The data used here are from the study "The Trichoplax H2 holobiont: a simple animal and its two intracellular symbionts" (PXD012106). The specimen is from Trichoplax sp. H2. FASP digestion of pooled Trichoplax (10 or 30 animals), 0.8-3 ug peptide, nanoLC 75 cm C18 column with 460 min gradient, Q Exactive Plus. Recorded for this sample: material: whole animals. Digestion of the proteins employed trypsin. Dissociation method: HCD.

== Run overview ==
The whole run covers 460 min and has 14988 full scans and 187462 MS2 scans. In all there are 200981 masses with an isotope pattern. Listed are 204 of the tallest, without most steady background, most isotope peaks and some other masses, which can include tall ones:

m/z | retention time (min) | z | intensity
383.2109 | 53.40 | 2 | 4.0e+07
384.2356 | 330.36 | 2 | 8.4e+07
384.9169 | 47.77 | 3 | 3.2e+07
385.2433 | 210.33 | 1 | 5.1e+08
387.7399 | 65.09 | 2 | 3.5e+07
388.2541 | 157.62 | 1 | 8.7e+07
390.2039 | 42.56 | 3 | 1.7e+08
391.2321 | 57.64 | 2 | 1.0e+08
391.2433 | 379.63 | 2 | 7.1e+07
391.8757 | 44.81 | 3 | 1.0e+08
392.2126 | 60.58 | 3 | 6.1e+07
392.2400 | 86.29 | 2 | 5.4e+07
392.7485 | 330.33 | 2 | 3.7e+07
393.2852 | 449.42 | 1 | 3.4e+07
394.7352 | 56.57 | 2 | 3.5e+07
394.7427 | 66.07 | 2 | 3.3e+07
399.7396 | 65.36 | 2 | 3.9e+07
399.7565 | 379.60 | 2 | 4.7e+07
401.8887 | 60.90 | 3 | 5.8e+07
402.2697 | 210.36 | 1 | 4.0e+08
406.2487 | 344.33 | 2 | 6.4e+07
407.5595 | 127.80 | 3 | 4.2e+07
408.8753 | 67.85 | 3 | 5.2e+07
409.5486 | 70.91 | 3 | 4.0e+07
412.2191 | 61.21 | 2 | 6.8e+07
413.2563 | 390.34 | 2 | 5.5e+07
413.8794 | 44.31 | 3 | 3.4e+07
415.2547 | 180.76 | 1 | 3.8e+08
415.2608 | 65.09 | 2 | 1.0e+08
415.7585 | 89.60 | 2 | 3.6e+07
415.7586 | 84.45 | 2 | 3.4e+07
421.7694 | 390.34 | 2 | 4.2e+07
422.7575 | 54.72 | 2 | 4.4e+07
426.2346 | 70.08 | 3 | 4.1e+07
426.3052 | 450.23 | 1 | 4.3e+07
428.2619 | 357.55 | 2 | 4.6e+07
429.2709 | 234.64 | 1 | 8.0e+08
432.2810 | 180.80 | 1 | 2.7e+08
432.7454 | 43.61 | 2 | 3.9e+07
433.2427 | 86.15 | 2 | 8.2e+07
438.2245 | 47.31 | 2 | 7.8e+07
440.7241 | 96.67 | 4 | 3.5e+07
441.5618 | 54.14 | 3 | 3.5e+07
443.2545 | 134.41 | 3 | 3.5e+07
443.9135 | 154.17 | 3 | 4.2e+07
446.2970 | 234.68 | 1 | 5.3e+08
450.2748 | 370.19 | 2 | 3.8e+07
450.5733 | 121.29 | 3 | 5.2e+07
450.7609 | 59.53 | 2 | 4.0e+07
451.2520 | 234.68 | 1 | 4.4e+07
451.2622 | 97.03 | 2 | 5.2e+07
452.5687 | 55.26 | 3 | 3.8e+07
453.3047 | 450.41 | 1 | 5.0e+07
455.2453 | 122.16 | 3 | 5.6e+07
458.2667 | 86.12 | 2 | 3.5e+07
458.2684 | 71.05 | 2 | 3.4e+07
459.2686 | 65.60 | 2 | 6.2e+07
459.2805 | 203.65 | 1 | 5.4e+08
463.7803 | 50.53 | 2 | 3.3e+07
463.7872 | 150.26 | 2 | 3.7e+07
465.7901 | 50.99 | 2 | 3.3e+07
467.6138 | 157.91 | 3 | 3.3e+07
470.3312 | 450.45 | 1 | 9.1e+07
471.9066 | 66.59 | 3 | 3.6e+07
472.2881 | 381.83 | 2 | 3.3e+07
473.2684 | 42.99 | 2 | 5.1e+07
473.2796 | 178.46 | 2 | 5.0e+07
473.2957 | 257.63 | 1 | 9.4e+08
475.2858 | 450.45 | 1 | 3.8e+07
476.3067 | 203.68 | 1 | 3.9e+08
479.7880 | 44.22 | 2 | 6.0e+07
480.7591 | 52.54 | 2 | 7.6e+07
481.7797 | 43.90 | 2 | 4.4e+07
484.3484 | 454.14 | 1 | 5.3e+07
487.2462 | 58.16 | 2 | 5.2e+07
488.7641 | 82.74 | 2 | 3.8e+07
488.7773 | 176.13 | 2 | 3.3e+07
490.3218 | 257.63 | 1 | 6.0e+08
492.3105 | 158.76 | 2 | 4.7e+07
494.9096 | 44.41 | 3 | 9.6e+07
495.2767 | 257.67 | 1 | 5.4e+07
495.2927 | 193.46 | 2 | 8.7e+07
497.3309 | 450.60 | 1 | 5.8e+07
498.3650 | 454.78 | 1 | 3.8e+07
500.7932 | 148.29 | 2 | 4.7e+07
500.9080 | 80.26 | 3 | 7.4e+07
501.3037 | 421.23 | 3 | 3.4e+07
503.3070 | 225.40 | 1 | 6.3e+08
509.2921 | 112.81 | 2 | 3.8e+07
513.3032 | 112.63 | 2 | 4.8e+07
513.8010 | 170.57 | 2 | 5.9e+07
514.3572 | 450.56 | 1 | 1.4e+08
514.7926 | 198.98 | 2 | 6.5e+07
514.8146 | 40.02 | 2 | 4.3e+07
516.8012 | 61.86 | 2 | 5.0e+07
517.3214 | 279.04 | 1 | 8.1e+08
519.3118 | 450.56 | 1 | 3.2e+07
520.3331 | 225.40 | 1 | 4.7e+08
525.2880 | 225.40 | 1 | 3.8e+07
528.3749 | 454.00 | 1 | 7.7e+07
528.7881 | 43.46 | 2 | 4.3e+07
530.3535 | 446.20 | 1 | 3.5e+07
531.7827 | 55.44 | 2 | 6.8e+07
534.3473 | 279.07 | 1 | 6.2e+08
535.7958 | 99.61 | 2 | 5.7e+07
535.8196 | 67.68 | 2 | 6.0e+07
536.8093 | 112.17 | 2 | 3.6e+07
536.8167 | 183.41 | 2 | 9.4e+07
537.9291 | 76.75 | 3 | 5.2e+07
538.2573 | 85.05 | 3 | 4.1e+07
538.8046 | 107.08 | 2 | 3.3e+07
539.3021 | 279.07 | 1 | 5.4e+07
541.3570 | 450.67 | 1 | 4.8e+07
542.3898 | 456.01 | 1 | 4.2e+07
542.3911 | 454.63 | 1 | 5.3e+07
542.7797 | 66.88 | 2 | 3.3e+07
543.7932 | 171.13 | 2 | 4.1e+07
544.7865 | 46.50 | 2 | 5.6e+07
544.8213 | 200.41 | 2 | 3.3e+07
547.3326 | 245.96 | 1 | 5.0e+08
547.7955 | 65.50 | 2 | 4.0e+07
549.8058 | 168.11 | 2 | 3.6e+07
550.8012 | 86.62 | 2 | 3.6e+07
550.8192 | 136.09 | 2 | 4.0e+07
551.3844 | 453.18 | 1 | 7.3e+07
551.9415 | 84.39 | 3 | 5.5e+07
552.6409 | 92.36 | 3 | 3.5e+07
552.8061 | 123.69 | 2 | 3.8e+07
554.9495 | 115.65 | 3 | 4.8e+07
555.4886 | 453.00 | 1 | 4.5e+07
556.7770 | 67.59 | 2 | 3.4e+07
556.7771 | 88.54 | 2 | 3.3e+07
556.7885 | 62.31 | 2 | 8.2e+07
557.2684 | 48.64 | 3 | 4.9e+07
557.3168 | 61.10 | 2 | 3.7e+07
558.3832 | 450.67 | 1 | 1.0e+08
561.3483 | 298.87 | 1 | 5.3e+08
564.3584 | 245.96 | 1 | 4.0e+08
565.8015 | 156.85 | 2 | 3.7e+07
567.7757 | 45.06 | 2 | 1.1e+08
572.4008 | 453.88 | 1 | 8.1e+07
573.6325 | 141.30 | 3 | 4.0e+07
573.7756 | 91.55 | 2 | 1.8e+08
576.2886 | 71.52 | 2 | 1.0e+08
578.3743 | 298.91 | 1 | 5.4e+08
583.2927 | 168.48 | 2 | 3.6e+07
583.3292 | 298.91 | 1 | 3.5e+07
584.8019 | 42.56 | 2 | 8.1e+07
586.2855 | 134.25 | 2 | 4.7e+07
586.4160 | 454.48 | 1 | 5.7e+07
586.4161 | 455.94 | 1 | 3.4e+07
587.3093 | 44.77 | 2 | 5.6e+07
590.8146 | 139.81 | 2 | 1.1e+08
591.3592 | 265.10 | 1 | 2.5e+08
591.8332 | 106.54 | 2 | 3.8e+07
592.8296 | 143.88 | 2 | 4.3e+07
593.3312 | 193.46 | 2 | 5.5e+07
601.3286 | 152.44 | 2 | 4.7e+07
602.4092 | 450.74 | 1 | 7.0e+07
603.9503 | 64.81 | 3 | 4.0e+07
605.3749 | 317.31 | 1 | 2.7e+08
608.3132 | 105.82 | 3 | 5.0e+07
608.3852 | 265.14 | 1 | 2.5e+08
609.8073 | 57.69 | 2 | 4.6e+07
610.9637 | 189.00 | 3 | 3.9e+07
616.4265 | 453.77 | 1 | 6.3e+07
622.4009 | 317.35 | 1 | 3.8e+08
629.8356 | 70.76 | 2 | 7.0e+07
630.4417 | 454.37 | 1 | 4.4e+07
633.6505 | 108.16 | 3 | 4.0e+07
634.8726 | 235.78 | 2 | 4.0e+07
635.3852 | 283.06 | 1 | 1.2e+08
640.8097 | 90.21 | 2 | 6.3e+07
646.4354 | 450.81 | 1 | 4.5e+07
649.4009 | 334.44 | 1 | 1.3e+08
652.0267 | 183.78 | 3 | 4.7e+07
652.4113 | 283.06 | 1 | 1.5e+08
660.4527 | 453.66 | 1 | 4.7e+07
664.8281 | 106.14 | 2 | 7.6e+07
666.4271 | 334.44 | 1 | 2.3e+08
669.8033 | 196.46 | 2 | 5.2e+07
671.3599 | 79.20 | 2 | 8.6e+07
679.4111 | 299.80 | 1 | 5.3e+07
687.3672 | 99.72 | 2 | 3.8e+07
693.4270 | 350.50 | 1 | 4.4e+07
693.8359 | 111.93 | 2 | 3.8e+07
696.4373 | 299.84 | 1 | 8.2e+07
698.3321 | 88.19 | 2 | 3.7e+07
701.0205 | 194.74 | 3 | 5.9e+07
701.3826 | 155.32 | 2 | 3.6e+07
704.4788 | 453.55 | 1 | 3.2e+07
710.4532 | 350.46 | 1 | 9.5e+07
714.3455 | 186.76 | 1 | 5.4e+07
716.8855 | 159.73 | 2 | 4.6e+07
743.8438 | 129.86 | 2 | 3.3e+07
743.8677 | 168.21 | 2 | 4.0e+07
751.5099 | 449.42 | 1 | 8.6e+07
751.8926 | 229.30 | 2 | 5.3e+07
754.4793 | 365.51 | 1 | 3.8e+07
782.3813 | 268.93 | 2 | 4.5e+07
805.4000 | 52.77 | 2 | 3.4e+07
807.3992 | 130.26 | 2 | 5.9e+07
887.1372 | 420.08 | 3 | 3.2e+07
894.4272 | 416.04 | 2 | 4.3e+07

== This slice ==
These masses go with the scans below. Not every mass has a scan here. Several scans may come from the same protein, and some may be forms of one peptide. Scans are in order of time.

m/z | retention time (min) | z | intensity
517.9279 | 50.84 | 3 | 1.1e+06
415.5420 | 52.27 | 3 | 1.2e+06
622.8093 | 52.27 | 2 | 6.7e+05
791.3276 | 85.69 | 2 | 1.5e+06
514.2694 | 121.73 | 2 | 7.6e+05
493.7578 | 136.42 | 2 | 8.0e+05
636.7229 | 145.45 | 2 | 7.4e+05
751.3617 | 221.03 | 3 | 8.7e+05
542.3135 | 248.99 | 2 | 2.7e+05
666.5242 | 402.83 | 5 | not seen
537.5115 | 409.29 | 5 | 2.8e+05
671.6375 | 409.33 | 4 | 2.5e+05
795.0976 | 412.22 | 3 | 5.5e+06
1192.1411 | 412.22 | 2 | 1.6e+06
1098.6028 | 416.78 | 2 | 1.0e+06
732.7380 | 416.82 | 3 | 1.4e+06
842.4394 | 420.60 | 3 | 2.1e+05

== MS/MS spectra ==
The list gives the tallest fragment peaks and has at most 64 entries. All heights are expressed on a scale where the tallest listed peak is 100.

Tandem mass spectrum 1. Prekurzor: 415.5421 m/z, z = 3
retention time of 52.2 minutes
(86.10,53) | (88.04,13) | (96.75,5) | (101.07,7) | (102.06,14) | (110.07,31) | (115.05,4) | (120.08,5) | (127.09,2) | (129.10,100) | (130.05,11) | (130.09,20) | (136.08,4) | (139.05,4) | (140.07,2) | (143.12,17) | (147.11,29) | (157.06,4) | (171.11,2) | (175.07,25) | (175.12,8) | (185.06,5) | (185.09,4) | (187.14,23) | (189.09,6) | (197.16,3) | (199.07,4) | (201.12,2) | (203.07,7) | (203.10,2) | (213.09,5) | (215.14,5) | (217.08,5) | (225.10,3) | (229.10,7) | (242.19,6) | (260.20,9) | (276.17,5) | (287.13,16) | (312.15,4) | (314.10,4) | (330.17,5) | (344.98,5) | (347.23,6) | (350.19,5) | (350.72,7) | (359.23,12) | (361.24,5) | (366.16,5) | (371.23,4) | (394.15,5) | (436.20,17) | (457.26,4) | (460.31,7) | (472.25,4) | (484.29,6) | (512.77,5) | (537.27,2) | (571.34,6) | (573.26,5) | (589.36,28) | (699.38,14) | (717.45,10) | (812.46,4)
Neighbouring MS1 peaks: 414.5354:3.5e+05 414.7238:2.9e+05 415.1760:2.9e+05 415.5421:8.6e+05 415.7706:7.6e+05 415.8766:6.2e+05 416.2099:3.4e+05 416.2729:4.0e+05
Sequence: DSETLSQHSIK
Match confidence: 99%
Assigned peaks: [(147.11, "y1"), (260.20, "y2"), (347.23, "y3"), (484.29, "y4"), (699.38, "y6"), (350.19, "y6++"), (812.46, "y7"), (457.26, "y8++"), (203.07, "b2"), (129.10, "y1-H2O"), (130.09, "y1-NH3"), (242.19, "y2-H2O"), (512.77, "y9-H2O++"), (185.06, "b2-H2O"), (314.10, "b3-H2O"), (88.04, "a1"), (175.07, "a2"), (86.10, "imm(L/I)"), (101.07, "imm(Q)"), (102.06, "imm(E)"), (110.07, "imm(H)")]

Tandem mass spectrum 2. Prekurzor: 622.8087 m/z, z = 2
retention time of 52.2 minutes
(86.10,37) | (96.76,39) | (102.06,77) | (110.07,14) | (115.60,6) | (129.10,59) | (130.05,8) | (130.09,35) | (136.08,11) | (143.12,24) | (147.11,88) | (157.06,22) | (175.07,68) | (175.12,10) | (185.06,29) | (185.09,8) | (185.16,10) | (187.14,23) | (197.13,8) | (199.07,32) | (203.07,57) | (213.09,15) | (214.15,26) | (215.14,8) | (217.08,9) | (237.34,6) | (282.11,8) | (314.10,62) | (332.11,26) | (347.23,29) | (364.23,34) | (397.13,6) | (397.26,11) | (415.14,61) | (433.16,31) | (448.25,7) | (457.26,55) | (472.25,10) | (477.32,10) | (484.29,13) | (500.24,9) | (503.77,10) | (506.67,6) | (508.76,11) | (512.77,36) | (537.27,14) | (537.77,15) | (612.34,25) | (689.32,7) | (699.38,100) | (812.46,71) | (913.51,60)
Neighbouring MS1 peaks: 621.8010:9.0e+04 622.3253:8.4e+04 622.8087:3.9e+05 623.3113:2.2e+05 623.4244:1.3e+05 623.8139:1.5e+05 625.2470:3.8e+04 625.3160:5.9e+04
Same neutral mass as scan 1, at another charge and at about the same time. The peaks in common include that scan's b2, y1, y3, y4, y6, y7 and y8++.
Sequence: DSETLSQHSIK
Match confidence: 99%
Assigned peaks: [(147.11, "y1"), (347.23, "y3"), (484.29, "y4"), (612.34, "y5"), (699.38, "y6"), (812.46, "y7"), (913.51, "y8"), (457.26, "y8++"), (203.07, "b2"), (332.11, "b3"), (433.16, "b4"), (129.10, "y1-H2O"), (130.09, "y1-NH3"), (448.25, "y8-H2O++"), (512.77, "y9-H2O++"), (185.06, "b2-H2O"), (314.10, "b3-H2O"), (415.14, "b4-H2O"), (175.07, "a2"), (187.14, "int. TL-CO"), (197.13, "int. TL-H2O"), (199.07, "int. SE-H2O"), (215.14, "int. TL"), (217.08, "int. SE"), (86.10, "imm(L/I)"), (102.06, "imm(E)"), (110.07, "imm(H)")]

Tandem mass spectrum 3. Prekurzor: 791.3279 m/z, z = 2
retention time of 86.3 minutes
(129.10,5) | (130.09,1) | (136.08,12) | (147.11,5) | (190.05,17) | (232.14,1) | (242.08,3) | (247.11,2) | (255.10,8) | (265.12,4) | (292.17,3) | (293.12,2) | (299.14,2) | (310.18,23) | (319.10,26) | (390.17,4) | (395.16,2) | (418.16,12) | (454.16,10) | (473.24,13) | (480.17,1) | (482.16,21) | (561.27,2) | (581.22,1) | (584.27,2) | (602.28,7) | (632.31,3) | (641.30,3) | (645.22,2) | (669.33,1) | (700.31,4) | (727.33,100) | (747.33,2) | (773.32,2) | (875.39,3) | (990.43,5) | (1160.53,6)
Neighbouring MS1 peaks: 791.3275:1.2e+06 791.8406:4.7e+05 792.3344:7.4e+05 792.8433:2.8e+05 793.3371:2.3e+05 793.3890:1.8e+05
Sequence: no reliable match

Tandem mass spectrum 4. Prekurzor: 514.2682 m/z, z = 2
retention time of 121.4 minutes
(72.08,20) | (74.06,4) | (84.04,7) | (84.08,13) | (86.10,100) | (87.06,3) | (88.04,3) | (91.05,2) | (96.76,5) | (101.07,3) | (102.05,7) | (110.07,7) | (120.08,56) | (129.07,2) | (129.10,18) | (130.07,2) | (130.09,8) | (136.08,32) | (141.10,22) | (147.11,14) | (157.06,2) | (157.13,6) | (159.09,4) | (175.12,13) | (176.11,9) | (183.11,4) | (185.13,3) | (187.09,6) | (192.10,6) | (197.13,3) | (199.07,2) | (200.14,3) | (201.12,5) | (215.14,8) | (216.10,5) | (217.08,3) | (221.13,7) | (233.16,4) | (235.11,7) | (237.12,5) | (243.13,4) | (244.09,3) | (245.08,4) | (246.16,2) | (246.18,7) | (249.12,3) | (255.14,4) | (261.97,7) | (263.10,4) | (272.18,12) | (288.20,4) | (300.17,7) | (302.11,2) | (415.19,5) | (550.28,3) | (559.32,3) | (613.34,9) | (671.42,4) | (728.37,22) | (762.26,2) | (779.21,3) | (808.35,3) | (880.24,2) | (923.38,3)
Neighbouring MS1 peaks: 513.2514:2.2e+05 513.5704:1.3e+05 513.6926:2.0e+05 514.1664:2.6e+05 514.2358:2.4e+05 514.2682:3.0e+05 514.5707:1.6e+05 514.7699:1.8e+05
Sequence: LWDVGGQPR
Match confidence: 95%
Assigned peaks: [(175.12, "y1"), (272.18, "y2"), (613.34, "y6"), (728.37, "y7"), (300.17, "b2"), (415.19, "b3"), (255.14, "y2-NH3"), (249.12, "y5-NH3++"), (72.08, "imm(V)"), (84.04, "imm(Q-NH3)"), (86.10, "imm(L/I)"), (88.04, "imm(D)"), (101.07, "imm(Q)"), (159.09, "imm(W)")]

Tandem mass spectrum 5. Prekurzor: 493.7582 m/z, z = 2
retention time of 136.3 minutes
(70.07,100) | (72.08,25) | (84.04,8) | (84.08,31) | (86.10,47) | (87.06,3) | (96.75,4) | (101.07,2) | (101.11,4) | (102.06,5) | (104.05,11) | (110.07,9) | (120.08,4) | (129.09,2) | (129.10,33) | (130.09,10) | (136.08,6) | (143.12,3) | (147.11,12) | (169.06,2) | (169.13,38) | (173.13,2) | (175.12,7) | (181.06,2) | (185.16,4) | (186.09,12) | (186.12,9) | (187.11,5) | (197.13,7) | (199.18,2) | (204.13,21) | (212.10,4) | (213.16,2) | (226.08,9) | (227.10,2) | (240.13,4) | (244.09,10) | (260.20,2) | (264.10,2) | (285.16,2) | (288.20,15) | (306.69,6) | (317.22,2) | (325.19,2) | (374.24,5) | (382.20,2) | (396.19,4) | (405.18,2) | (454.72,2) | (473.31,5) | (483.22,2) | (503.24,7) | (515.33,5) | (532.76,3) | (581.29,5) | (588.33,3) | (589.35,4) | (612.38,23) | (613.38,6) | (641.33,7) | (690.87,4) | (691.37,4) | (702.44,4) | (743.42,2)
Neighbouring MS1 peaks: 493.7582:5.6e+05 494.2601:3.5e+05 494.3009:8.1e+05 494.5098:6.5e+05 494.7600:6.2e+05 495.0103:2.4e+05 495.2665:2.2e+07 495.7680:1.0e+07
Sequence: ENMPNILR
Match confidence: 99%
Assigned peaks: [(175.12, "y1"), (288.20, "y2"), (515.33, "y4"), (612.38, "y5"), (306.69, "y5++"), (743.42, "y6"), (244.09, "b2"), (226.08, "b2-H2O"), (102.06, "a1"), (212.10, "int. PN"), (325.19, "int. PNI"), (70.07, "imm(P)"), (84.04, "imm(E-H2O)"), (86.10, "imm(L/I)"), (87.06, "imm(N)"), (104.05, "imm(M)")]

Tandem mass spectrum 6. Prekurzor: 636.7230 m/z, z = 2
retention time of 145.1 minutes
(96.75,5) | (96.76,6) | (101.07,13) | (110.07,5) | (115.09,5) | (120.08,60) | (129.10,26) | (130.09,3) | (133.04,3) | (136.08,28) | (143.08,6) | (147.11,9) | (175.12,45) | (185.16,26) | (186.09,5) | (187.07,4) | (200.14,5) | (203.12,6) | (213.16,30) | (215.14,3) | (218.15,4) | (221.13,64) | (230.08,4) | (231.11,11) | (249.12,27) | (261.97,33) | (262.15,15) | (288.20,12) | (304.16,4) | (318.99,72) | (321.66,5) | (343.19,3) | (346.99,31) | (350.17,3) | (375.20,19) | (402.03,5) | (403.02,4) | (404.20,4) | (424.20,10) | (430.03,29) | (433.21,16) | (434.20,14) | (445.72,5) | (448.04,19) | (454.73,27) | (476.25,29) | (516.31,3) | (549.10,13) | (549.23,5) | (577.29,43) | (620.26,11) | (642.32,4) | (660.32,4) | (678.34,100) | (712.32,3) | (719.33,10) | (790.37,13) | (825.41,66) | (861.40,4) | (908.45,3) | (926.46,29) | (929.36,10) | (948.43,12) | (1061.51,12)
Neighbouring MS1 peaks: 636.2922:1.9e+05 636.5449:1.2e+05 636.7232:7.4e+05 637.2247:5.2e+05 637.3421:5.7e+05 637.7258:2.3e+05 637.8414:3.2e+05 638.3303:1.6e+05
Sequence: not identified

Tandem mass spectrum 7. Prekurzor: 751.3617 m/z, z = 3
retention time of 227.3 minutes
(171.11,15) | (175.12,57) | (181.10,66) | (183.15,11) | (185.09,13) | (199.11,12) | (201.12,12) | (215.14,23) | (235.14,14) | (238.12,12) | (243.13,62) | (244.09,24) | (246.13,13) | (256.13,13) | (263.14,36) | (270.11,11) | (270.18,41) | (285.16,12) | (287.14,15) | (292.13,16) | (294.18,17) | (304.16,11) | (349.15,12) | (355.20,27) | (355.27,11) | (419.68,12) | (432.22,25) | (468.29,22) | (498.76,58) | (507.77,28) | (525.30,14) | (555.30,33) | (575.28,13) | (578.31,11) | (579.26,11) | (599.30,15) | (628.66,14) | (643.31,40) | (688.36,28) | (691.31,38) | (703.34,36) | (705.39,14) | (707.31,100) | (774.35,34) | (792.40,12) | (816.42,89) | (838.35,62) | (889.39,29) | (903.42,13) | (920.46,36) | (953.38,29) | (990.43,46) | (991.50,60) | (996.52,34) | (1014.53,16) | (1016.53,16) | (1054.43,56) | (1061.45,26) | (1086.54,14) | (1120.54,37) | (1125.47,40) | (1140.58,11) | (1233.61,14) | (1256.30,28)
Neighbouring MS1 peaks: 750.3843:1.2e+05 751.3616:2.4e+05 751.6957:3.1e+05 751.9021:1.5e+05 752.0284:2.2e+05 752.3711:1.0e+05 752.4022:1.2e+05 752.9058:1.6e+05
Sequence: unidentified
Seems to contain ions of: LGVLEAQDVQAFGR, 2+, precursor 751.90. Ions: b2 171.11, y1 175.12, b3 270.18, y5 578.31, y7 792.40, y8 920.46, y9 991.50, y10 1120.54

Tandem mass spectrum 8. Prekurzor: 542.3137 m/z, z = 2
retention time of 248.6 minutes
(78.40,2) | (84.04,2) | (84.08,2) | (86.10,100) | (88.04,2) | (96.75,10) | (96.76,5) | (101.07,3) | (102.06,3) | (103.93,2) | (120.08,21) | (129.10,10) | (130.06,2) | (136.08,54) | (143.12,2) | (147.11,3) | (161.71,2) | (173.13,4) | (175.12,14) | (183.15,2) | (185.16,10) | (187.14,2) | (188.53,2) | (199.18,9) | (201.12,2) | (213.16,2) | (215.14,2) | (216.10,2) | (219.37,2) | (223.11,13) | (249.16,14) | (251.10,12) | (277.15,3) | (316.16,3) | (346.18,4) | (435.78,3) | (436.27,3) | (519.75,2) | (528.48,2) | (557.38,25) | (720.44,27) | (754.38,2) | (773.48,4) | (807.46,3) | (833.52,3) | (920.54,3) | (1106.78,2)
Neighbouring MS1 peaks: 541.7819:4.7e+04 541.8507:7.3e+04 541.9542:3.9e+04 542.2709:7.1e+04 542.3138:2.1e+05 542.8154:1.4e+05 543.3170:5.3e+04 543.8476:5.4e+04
Sequence: no peptide assigned

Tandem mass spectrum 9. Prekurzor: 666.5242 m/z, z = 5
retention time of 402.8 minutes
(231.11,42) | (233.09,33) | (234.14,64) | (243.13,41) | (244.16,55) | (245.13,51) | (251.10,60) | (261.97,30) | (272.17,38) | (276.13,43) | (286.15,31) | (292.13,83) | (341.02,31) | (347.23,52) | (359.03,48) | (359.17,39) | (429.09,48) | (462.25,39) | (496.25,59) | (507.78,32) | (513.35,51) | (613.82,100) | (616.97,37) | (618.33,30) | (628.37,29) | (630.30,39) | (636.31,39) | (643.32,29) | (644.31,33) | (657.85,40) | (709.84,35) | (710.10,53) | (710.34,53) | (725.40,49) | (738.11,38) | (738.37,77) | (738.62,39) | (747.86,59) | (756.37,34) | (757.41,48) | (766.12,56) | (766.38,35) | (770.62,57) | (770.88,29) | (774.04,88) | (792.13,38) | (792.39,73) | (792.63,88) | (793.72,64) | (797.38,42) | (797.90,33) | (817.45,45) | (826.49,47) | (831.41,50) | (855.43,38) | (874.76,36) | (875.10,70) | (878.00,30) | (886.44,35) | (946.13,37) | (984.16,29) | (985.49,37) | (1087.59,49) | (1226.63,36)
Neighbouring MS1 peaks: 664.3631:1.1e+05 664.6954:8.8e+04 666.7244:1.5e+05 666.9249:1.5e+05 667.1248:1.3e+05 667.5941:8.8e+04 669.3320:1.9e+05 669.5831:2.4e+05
Sequence: YSEIDVMLLKDDEHDEGIPDKEEDIKPR
Match confidence: 90%
Assigned peaks: [(272.17, "y2"), (513.35, "y4"), (628.37, "y5"), (507.78, "y8++"), (1226.63, "y10"), (613.82, "y10++"), (636.31, "y16+++"), (874.76, "y22+++"), (946.13, "y24+++"), (251.10, "b2"), (233.09, "b2-H2O"), (875.10, "y22+++ isotope")]

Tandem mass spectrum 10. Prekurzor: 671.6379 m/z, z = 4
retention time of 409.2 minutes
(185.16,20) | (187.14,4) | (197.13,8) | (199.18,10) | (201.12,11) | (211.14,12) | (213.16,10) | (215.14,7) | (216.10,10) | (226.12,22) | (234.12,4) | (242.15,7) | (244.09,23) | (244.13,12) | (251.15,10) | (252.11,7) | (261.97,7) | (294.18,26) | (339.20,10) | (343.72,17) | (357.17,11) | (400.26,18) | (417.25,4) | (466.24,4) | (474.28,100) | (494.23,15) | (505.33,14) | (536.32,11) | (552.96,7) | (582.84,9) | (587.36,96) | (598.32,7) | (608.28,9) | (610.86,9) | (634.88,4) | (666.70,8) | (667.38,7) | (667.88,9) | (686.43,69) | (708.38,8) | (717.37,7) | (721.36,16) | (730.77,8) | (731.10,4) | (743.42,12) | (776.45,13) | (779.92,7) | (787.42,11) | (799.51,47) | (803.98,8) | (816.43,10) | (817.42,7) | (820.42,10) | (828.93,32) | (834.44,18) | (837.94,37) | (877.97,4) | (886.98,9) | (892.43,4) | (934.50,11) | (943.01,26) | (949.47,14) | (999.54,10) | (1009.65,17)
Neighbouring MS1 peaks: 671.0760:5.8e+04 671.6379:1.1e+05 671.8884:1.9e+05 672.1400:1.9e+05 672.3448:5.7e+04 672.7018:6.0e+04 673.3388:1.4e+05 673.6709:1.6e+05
Sequence: NELHNLLDKPQLTGTPILVLGNKR
Match confidence: 99%
Assigned peaks: [(417.25, "y3"), (474.28, "y4"), (587.36, "y5"), (294.18, "y5++"), (686.43, "y6"), (343.72, "y6++"), (799.51, "y7"), (400.26, "y7++"), (1009.65, "y9"), (505.33, "y9++"), (634.88, "y12++"), (803.98, "y15++"), (536.32, "y15+++"), (730.77, "y20+++"), (776.45, "y21+++"), (610.86, "y22++++"), (244.09, "b2"), (357.17, "b3"), (494.23, "b4"), (608.28, "b5"), (721.36, "b6"), (834.44, "b7"), (949.47, "b8"), (708.38, "b12++"), (787.42, "b14++"), (837.94, "b15++"), (943.01, "b17++"), (999.54, "b18++"), (666.70, "b18+++"), (816.43, "b7-H2O"), (817.42, "b7-NH3"), (466.24, "b8-H2O++"), (828.93, "b15-H2O++"), (934.50, "b17-NH3++"), (216.10, "a2"), (667.38, "precursor-NH3++++"), (185.16, "int. LV-CO"), (187.14, "int. LT-CO"), (197.13, "int. LT-H2O"), (211.14, "int. PI"), (213.16, "int. LV"), (215.14, "int. LT"), (226.12, "int. PQ"), (242.15, "int. QL"), (244.13, "int. DK"), (251.15, "int. LH"), (252.11, "int. HN"), (339.20, "int. PQL"), (598.32, "int. PQLTGT")]

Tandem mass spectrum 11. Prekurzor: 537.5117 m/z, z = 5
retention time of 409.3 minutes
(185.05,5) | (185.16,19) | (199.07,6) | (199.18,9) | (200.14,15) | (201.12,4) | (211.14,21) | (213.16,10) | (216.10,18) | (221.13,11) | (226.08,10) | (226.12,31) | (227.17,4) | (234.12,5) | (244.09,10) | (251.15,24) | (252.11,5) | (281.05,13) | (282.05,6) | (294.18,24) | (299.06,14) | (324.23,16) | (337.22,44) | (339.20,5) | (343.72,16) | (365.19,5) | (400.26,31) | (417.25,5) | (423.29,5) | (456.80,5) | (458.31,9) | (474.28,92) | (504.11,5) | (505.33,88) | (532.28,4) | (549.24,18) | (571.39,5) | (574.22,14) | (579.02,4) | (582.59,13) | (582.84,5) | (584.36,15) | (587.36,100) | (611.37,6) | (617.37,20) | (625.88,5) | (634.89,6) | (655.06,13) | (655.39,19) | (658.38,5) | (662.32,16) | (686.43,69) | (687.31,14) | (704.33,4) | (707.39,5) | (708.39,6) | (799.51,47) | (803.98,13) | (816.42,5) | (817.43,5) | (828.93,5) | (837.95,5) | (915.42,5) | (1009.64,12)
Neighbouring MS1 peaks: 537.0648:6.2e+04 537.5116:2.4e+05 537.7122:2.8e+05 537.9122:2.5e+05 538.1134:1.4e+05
Same neutral mass as scan 10, at another charge and at about the same time. The peaks in common include scan 10's y6, y6++, y7, y7++, y9, y9++, y12++ and y15++.
Sequence: NELHNLLDKPQLTGTPILVLGNKR
Match confidence: 99%
Assigned peaks: [(417.25, "y3"), (474.28, "y4"), (587.36, "y5"), (294.18, "y5++"), (686.43, "y6"), (343.72, "y6++"), (799.51, "y7"), (400.26, "y7++"), (456.80, "y8++"), (1009.64, "y9"), (505.33, "y9++"), (337.22, "y9+++"), (584.36, "y11++"), (634.89, "y12++"), (803.98, "y15++"), (579.02, "y16+++"), (617.37, "y17+++"), (655.06, "y18+++"), (244.09, "b2"), (708.39, "b12++"), (837.95, "b15++"), (625.88, "y12-H2O++"), (226.08, "b2-H2O"), (704.33, "b6-NH3"), (816.42, "b7-H2O"), (817.43, "b7-NH3"), (828.93, "b15-H2O++"), (216.10, "a2"), (185.16, "int. LV-CO"), (199.18, "int. LL-CO"), (211.14, "int. PI"), (213.16, "int. LV"), (226.12, "int. PQ"), (227.17, "int. LL"), (251.15, "int. LH"), (252.11, "int. HN"), (324.23, "int. PIL"), (339.20, "int. PQL"), (365.19, "int. LHN"), (423.29, "int. PILV"), (655.39, "y18+++ isotope")]

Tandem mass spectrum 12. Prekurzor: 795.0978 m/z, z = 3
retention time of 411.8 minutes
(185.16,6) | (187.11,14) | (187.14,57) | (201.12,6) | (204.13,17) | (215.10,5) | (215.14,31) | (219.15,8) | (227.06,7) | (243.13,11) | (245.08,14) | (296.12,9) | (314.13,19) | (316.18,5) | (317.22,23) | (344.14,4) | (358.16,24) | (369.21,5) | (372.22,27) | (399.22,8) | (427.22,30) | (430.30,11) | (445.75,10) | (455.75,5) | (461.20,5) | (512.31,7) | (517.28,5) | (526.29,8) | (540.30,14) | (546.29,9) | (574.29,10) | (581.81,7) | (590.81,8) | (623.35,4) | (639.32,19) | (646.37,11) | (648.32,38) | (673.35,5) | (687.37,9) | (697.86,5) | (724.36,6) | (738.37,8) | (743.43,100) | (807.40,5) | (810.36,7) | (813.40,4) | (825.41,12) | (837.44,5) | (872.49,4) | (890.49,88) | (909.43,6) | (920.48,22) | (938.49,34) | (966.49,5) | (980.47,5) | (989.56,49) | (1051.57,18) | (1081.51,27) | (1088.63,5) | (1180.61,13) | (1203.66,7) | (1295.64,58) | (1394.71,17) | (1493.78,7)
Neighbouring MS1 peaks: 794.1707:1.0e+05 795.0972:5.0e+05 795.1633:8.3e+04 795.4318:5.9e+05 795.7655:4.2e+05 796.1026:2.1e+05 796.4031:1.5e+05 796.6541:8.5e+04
Sequence: TLTAVHDSILEDVVFPSEIIGK
Match confidence: 75%
Assigned peaks: [(204.13, "y2"), (317.22, "y3"), (430.30, "y4"), (646.37, "y6"), (743.43, "y7"), (372.22, "y7++"), (890.49, "y8"), (445.75, "y8++"), (989.56, "y9"), (1088.63, "y10"), (1203.66, "y11"), (215.14, "b2"), (316.18, "b3"), (623.35, "b6"), (738.37, "b7"), (825.41, "b8"), (938.49, "b9"), (1051.57, "b10"), (526.29, "b10++"), (1180.61, "b11"), (590.81, "b11++"), (1295.64, "b12"), (648.32, "b12++"), (1394.71, "b13"), (697.86, "b13++"), (1493.78, "b14"), (187.11, "y2-NH3"), (369.21, "b4-H2O"), (807.40, "b8-H2O"), (920.48, "b9-H2O"), (517.28, "b10-H2O++"), (581.81, "b11-H2O++"), (639.32, "b12-H2O++"), (187.14, "a2"), (201.12, "int. SI"), (227.06, "int. ED-H2O"), (243.13, "int. LE"), (245.08, "int. ED"), (296.12, "int. PSE-H2O"), (314.13, "int. PSE"), (344.14, "int. EDV"), (358.16, "int. LED"), (427.22, "int. PSEI"), (461.20, "int. FPSE"), (540.30, "int. PSEII")]

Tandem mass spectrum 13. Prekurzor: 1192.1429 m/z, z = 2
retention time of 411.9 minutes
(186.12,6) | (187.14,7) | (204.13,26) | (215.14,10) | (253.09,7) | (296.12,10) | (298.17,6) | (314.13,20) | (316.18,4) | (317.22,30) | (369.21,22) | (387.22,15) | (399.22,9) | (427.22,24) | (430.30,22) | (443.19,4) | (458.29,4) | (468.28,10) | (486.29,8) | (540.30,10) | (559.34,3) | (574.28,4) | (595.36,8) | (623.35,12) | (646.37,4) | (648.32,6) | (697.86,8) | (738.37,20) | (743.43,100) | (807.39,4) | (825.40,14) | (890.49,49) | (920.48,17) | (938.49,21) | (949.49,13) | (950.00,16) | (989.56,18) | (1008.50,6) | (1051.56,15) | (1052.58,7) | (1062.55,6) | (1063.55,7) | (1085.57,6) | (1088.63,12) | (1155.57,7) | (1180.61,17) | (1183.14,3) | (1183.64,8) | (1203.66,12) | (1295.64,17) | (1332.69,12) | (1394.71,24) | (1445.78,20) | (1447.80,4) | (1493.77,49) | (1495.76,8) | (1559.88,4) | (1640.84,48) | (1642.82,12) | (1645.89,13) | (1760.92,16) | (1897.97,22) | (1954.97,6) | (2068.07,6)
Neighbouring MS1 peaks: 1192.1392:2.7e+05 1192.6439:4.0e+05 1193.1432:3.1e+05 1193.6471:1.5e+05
Sequence: TLTAVHDSILEDVVFPSEIIGK
Match confidence: 75%
Assigned peaks: [(204.13, "y2"), (317.22, "y3"), (430.30, "y4"), (559.34, "y5"), (646.37, "y6"), (743.43, "y7"), (890.49, "y8"), (989.56, "y9"), (1088.63, "y10"), (1203.66, "y11"), (1332.69, "y12"), (1445.78, "y13"), (1645.89, "y15"), (1760.92, "y16"), (1897.97, "y17"), (949.49, "y17++"), (2068.07, "y19"), (215.14, "b2"), (316.18, "b3"), (387.22, "b4"), (486.29, "b5"), (623.35, "b6"), (738.37, "b7"), (825.40, "b8"), (938.49, "b9"), (1051.56, "b10"), (1180.61, "b11"), (1295.64, "b12"), (648.32, "b12++"), (1394.71, "b13"), (697.86, "b13++"), (1493.77, "b14"), (1640.84, "b15"), (186.12, "y2-H2O"), (298.17, "b3-H2O"), (369.21, "b4-H2O"), (468.28, "b5-H2O"), (807.39, "b8-H2O"), (920.48, "b9-H2O"), (187.14, "a2"), (458.29, "a5"), (595.36, "a6"), (1183.14, "precursor-H2O++"), (253.09, "int. HD"), (296.12, "int. PSE-H2O"), (314.13, "int. PSE"), (427.22, "int. PSEI"), (540.30, "int. PSEII"), (950.00, "y17++ isotope"), (1183.64, "precursor-H2O++ isotope")]

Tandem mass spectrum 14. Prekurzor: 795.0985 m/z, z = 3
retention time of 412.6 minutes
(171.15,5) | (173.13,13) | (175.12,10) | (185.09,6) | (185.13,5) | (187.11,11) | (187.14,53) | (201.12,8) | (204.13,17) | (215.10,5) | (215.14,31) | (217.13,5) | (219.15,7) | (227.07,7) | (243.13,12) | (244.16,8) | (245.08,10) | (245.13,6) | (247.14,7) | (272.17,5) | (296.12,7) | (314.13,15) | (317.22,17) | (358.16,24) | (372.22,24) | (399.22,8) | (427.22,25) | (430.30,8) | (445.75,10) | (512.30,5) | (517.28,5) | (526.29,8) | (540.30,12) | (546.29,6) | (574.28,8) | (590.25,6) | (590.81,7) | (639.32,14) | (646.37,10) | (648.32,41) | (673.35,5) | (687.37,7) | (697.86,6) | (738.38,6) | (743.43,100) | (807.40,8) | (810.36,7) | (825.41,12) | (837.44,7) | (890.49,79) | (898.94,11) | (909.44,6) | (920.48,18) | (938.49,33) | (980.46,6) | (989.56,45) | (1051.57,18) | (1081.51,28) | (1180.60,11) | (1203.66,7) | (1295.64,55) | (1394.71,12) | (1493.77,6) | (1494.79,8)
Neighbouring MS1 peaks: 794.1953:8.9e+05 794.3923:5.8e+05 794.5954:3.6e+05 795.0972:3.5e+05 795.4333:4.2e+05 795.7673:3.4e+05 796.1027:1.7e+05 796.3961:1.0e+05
Sequence: TLTAVHDSILEDVVFPSEIIGK
Match confidence: 75%
Assigned peaks: [(204.13, "y2"), (317.22, "y3"), (430.30, "y4"), (646.37, "y6"), (743.43, "y7"), (372.22, "y7++"), (890.49, "y8"), (445.75, "y8++"), (989.56, "y9"), (1203.66, "y11"), (215.14, "b2"), (738.38, "b7"), (825.41, "b8"), (938.49, "b9"), (1051.57, "b10"), (526.29, "b10++"), (590.81, "b11++"), (1295.64, "b12"), (648.32, "b12++"), (1394.71, "b13"), (697.86, "b13++"), (1493.77, "b14"), (187.11, "y2-NH3"), (807.40, "b8-H2O"), (920.48, "b9-H2O"), (517.28, "b10-H2O++"), (639.32, "b12-H2O++"), (187.14, "a2"), (173.13, "int. SI-CO"), (185.09, "int. PS"), (201.12, "int. SI"), (215.10, "int. DV"), (217.13, "int. FP-CO"), (219.15, "int. VF-CO"), (227.07, "int. ED-H2O"), (243.13, "int. LE"), (245.08, "int. ED"), (245.13, "int. FP"), (247.14, "int. VF"), (296.12, "int. PSE-H2O"), (314.13, "int. PSE"), (358.16, "int. LED"), (427.22, "int. PSEI"), (540.30, "int. PSEII"), (1494.79, "b14 isotope")]

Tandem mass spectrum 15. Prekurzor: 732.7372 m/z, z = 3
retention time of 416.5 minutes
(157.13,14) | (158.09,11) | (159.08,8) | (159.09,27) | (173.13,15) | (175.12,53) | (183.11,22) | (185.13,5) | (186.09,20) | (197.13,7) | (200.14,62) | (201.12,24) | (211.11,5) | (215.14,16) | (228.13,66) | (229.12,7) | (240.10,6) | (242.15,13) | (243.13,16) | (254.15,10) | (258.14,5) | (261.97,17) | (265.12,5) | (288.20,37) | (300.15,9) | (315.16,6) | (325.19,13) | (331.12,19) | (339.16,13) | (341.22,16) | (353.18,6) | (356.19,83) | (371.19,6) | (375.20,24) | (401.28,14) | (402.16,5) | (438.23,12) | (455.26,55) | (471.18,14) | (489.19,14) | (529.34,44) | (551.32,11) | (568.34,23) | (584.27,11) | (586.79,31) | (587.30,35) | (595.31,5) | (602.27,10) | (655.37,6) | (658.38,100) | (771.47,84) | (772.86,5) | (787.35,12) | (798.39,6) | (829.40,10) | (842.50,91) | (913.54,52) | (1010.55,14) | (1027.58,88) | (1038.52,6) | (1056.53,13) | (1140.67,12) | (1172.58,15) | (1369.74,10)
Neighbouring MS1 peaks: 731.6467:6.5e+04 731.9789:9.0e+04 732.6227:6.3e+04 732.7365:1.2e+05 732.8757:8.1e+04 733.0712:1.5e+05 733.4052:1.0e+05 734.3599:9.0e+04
Sequence: NLQVLSATGGDINAAIEQLLR
Match confidence: 99%
Assigned peaks: [(175.12, "y1"), (288.20, "y2"), (401.28, "y3"), (529.34, "y4"), (658.38, "y5"), (771.47, "y6"), (842.50, "y7"), (913.54, "y8"), (1027.58, "y9"), (1140.67, "y10"), (1369.74, "y13"), (228.13, "b2"), (356.19, "b3"), (455.26, "b4"), (568.34, "b5"), (655.37, "b6"), (1056.53, "b11"), (158.09, "y1-NH3"), (211.11, "b2-NH3"), (339.16, "b3-NH3"), (438.23, "b4-NH3"), (551.32, "b5-NH3"), (1038.52, "b11-H2O"), (200.14, "a2"), (157.13, "int. AI-CO"), (159.08, "int. SA"), (173.13, "int. LS-CO"), (183.11, "int. LS-H2O"), (185.13, "int. AI"), (186.09, "int. NA"), (201.12, "int. LS"), (215.14, "int. IE-CO"), (229.12, "int. DI"), (242.15, "int. LQ"), (243.13, "int. IE"), (331.12, "int. TGGD"), (341.22, "int. LQV"), (353.18, "int. IEQ-H2O"), (371.19, "int. IEQ")]

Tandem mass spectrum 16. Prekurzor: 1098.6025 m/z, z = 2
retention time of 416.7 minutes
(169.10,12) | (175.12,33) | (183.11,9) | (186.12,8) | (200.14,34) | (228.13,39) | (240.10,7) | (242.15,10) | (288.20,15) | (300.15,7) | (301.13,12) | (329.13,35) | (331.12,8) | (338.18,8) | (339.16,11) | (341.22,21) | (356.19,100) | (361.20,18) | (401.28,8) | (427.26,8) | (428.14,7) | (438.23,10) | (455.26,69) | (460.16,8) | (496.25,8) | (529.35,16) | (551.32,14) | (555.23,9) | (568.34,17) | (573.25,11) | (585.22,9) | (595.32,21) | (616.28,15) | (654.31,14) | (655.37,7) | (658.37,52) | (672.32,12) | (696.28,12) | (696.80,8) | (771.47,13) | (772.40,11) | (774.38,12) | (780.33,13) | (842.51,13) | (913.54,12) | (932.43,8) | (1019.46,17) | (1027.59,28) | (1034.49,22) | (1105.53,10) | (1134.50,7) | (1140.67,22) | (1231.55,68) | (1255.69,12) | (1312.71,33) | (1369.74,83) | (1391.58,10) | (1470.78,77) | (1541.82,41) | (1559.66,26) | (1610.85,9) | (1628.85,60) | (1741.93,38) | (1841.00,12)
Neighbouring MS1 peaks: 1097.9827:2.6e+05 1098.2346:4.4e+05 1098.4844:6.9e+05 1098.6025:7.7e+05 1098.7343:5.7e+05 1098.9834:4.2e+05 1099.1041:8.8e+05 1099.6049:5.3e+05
Same neutral mass as scan 15, in a different charge state and at about the same time. Recurring here: that scan's y3, y4, y6, y7, y8, y9, y10 and y13.
Sequence: NLQVLSATGGDINAAIEQLLR
Match confidence: 99%
Assigned peaks: [(175.12, "y1"), (288.20, "y2"), (401.28, "y3"), (529.35, "y4"), (771.47, "y6"), (842.51, "y7"), (913.54, "y8"), (1027.59, "y9"), (1140.67, "y10"), (1255.69, "y11"), (1312.71, "y12"), (1369.74, "y13"), (1470.78, "y14"), (1541.82, "y15"), (1628.85, "y16"), (1741.93, "y17"), (1841.00, "y18"), (228.13, "b2"), (356.19, "b3"), (455.26, "b4"), (568.34, "b5"), (655.37, "b6"), (1610.85, "y16-H2O"), (338.18, "b3-H2O"), (339.16, "b3-NH3"), (438.23, "b4-NH3"), (551.32, "b5-NH3"), (200.14, "a2"), (427.26, "a4"), (242.15, "int. LQ"), (331.12, "int. TGGD"), (341.22, "int. LQV")]

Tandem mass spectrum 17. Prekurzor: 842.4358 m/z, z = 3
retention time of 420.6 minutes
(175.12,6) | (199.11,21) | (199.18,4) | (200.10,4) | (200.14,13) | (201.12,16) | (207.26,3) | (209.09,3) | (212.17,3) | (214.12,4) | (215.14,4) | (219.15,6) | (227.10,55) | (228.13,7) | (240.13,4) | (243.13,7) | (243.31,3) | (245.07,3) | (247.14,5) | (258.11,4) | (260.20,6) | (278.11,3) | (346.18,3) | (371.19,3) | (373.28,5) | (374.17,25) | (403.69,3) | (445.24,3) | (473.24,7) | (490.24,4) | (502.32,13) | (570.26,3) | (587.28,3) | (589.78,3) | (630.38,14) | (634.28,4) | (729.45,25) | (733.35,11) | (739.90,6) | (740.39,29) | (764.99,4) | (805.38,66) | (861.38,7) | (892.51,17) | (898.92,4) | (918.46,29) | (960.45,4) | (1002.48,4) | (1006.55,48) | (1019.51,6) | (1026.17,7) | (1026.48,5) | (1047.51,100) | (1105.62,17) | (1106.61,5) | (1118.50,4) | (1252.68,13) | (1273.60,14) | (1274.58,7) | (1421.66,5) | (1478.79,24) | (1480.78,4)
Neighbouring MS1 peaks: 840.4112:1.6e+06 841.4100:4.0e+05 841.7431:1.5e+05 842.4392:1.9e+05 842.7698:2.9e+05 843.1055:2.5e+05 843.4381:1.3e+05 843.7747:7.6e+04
Sequence: FRGELSDIEPEFVNYVQELLK
Match confidence: 99%
Assigned peaks: [(260.20, "y2"), (373.28, "y3"), (502.32, "y4"), (630.38, "y5"), (729.45, "y6"), (892.51, "y7"), (1006.55, "y8"), (1105.62, "y9"), (1252.68, "y10"), (1478.79, "y12"), (739.90, "y12++"), (490.24, "b4"), (805.38, "b7"), (918.46, "b8"), (1047.51, "b9"), (1273.60, "b11"), (898.92, "b15++"), (1019.51, "a9"), (199.11, "int. EP-CO"), (200.14, "int. VQ-CO"), (201.12, "int. LS"), (209.09, "int. EP-H2O"), (214.12, "int. VN"), (215.14, "int. EL-CO"), (219.15, "int. FV-CO"), (227.10, "int. EP"), (228.13, "int. VQ"), (243.13, "int. EL"), (247.14, "int. FV"), (258.11, "int. QE"), (278.11, "int. NY"), (371.19, "int. QEL"), (374.17, "int. PEF"), (473.24, "int. PEFV"), (587.28, "int. PEFVN")]

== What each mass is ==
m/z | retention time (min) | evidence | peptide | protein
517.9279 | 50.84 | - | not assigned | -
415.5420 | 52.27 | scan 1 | DSETLSQHSIK | Ubiquilin (B3RS95)
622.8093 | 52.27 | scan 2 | DSETLSQHSIK | Ubiquilin (B3RS95)
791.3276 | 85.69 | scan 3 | not assigned | -
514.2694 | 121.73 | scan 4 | LWDVGGQPR | Uncharacterized protein (B3RIA8)
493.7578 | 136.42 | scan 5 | ENMPNILR | Ubiquilin (B3RS95)
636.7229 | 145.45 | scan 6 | not assigned | -
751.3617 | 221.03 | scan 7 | not assigned | -
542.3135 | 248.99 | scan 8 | not assigned | -
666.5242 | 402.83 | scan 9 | YSEIDVMLLKDDEHDEGIPDKEEDIKPR | Transportin-1 (B3S1P3)
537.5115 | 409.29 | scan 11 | NELHNLLDKPQLTGTPILVLGNKR | Uncharacterized protein (B3RIA8)
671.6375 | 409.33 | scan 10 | NELHNLLDKPQLTGTPILVLGNKR | Uncharacterized protein (B3RIA8)
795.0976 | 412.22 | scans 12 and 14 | TLTAVHDSILEDVVFPSEIIGK (uncertain) | -
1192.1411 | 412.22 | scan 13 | TLTAVHDSILEDVVFPSEIIGK (uncertain) | -
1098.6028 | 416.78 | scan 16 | NLQVLSATGGDINAAIEQLLR | Ubiquilin (B3RS95)
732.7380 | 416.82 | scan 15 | NLQVLSATGGDINAAIEQLLR | Ubiquilin (B3RS95)
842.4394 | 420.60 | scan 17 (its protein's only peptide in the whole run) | FRGELSDIEPEFVNYVQELLK | GB1/RHD3-type G domain-containing protein (B3S7R5) (rests on one peptide)

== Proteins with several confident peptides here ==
- Scans 1, 2, 5, 15 and 16: 3 peptides of Ubiquilin (TRIADDRAFT_63757, B3RS95, Trichoplax adhaerens). These scans cover residues 59-69, 378-385 and 509-529 of its 529 residues.
- Scans 4, 10 and 11: 2 peptides of Uncharacterized protein (TRIADDRAFT_19675, B3RIA8, Trichoplax adhaerens). These scans cover residues 69-77 and 109-132 of its 183 residues.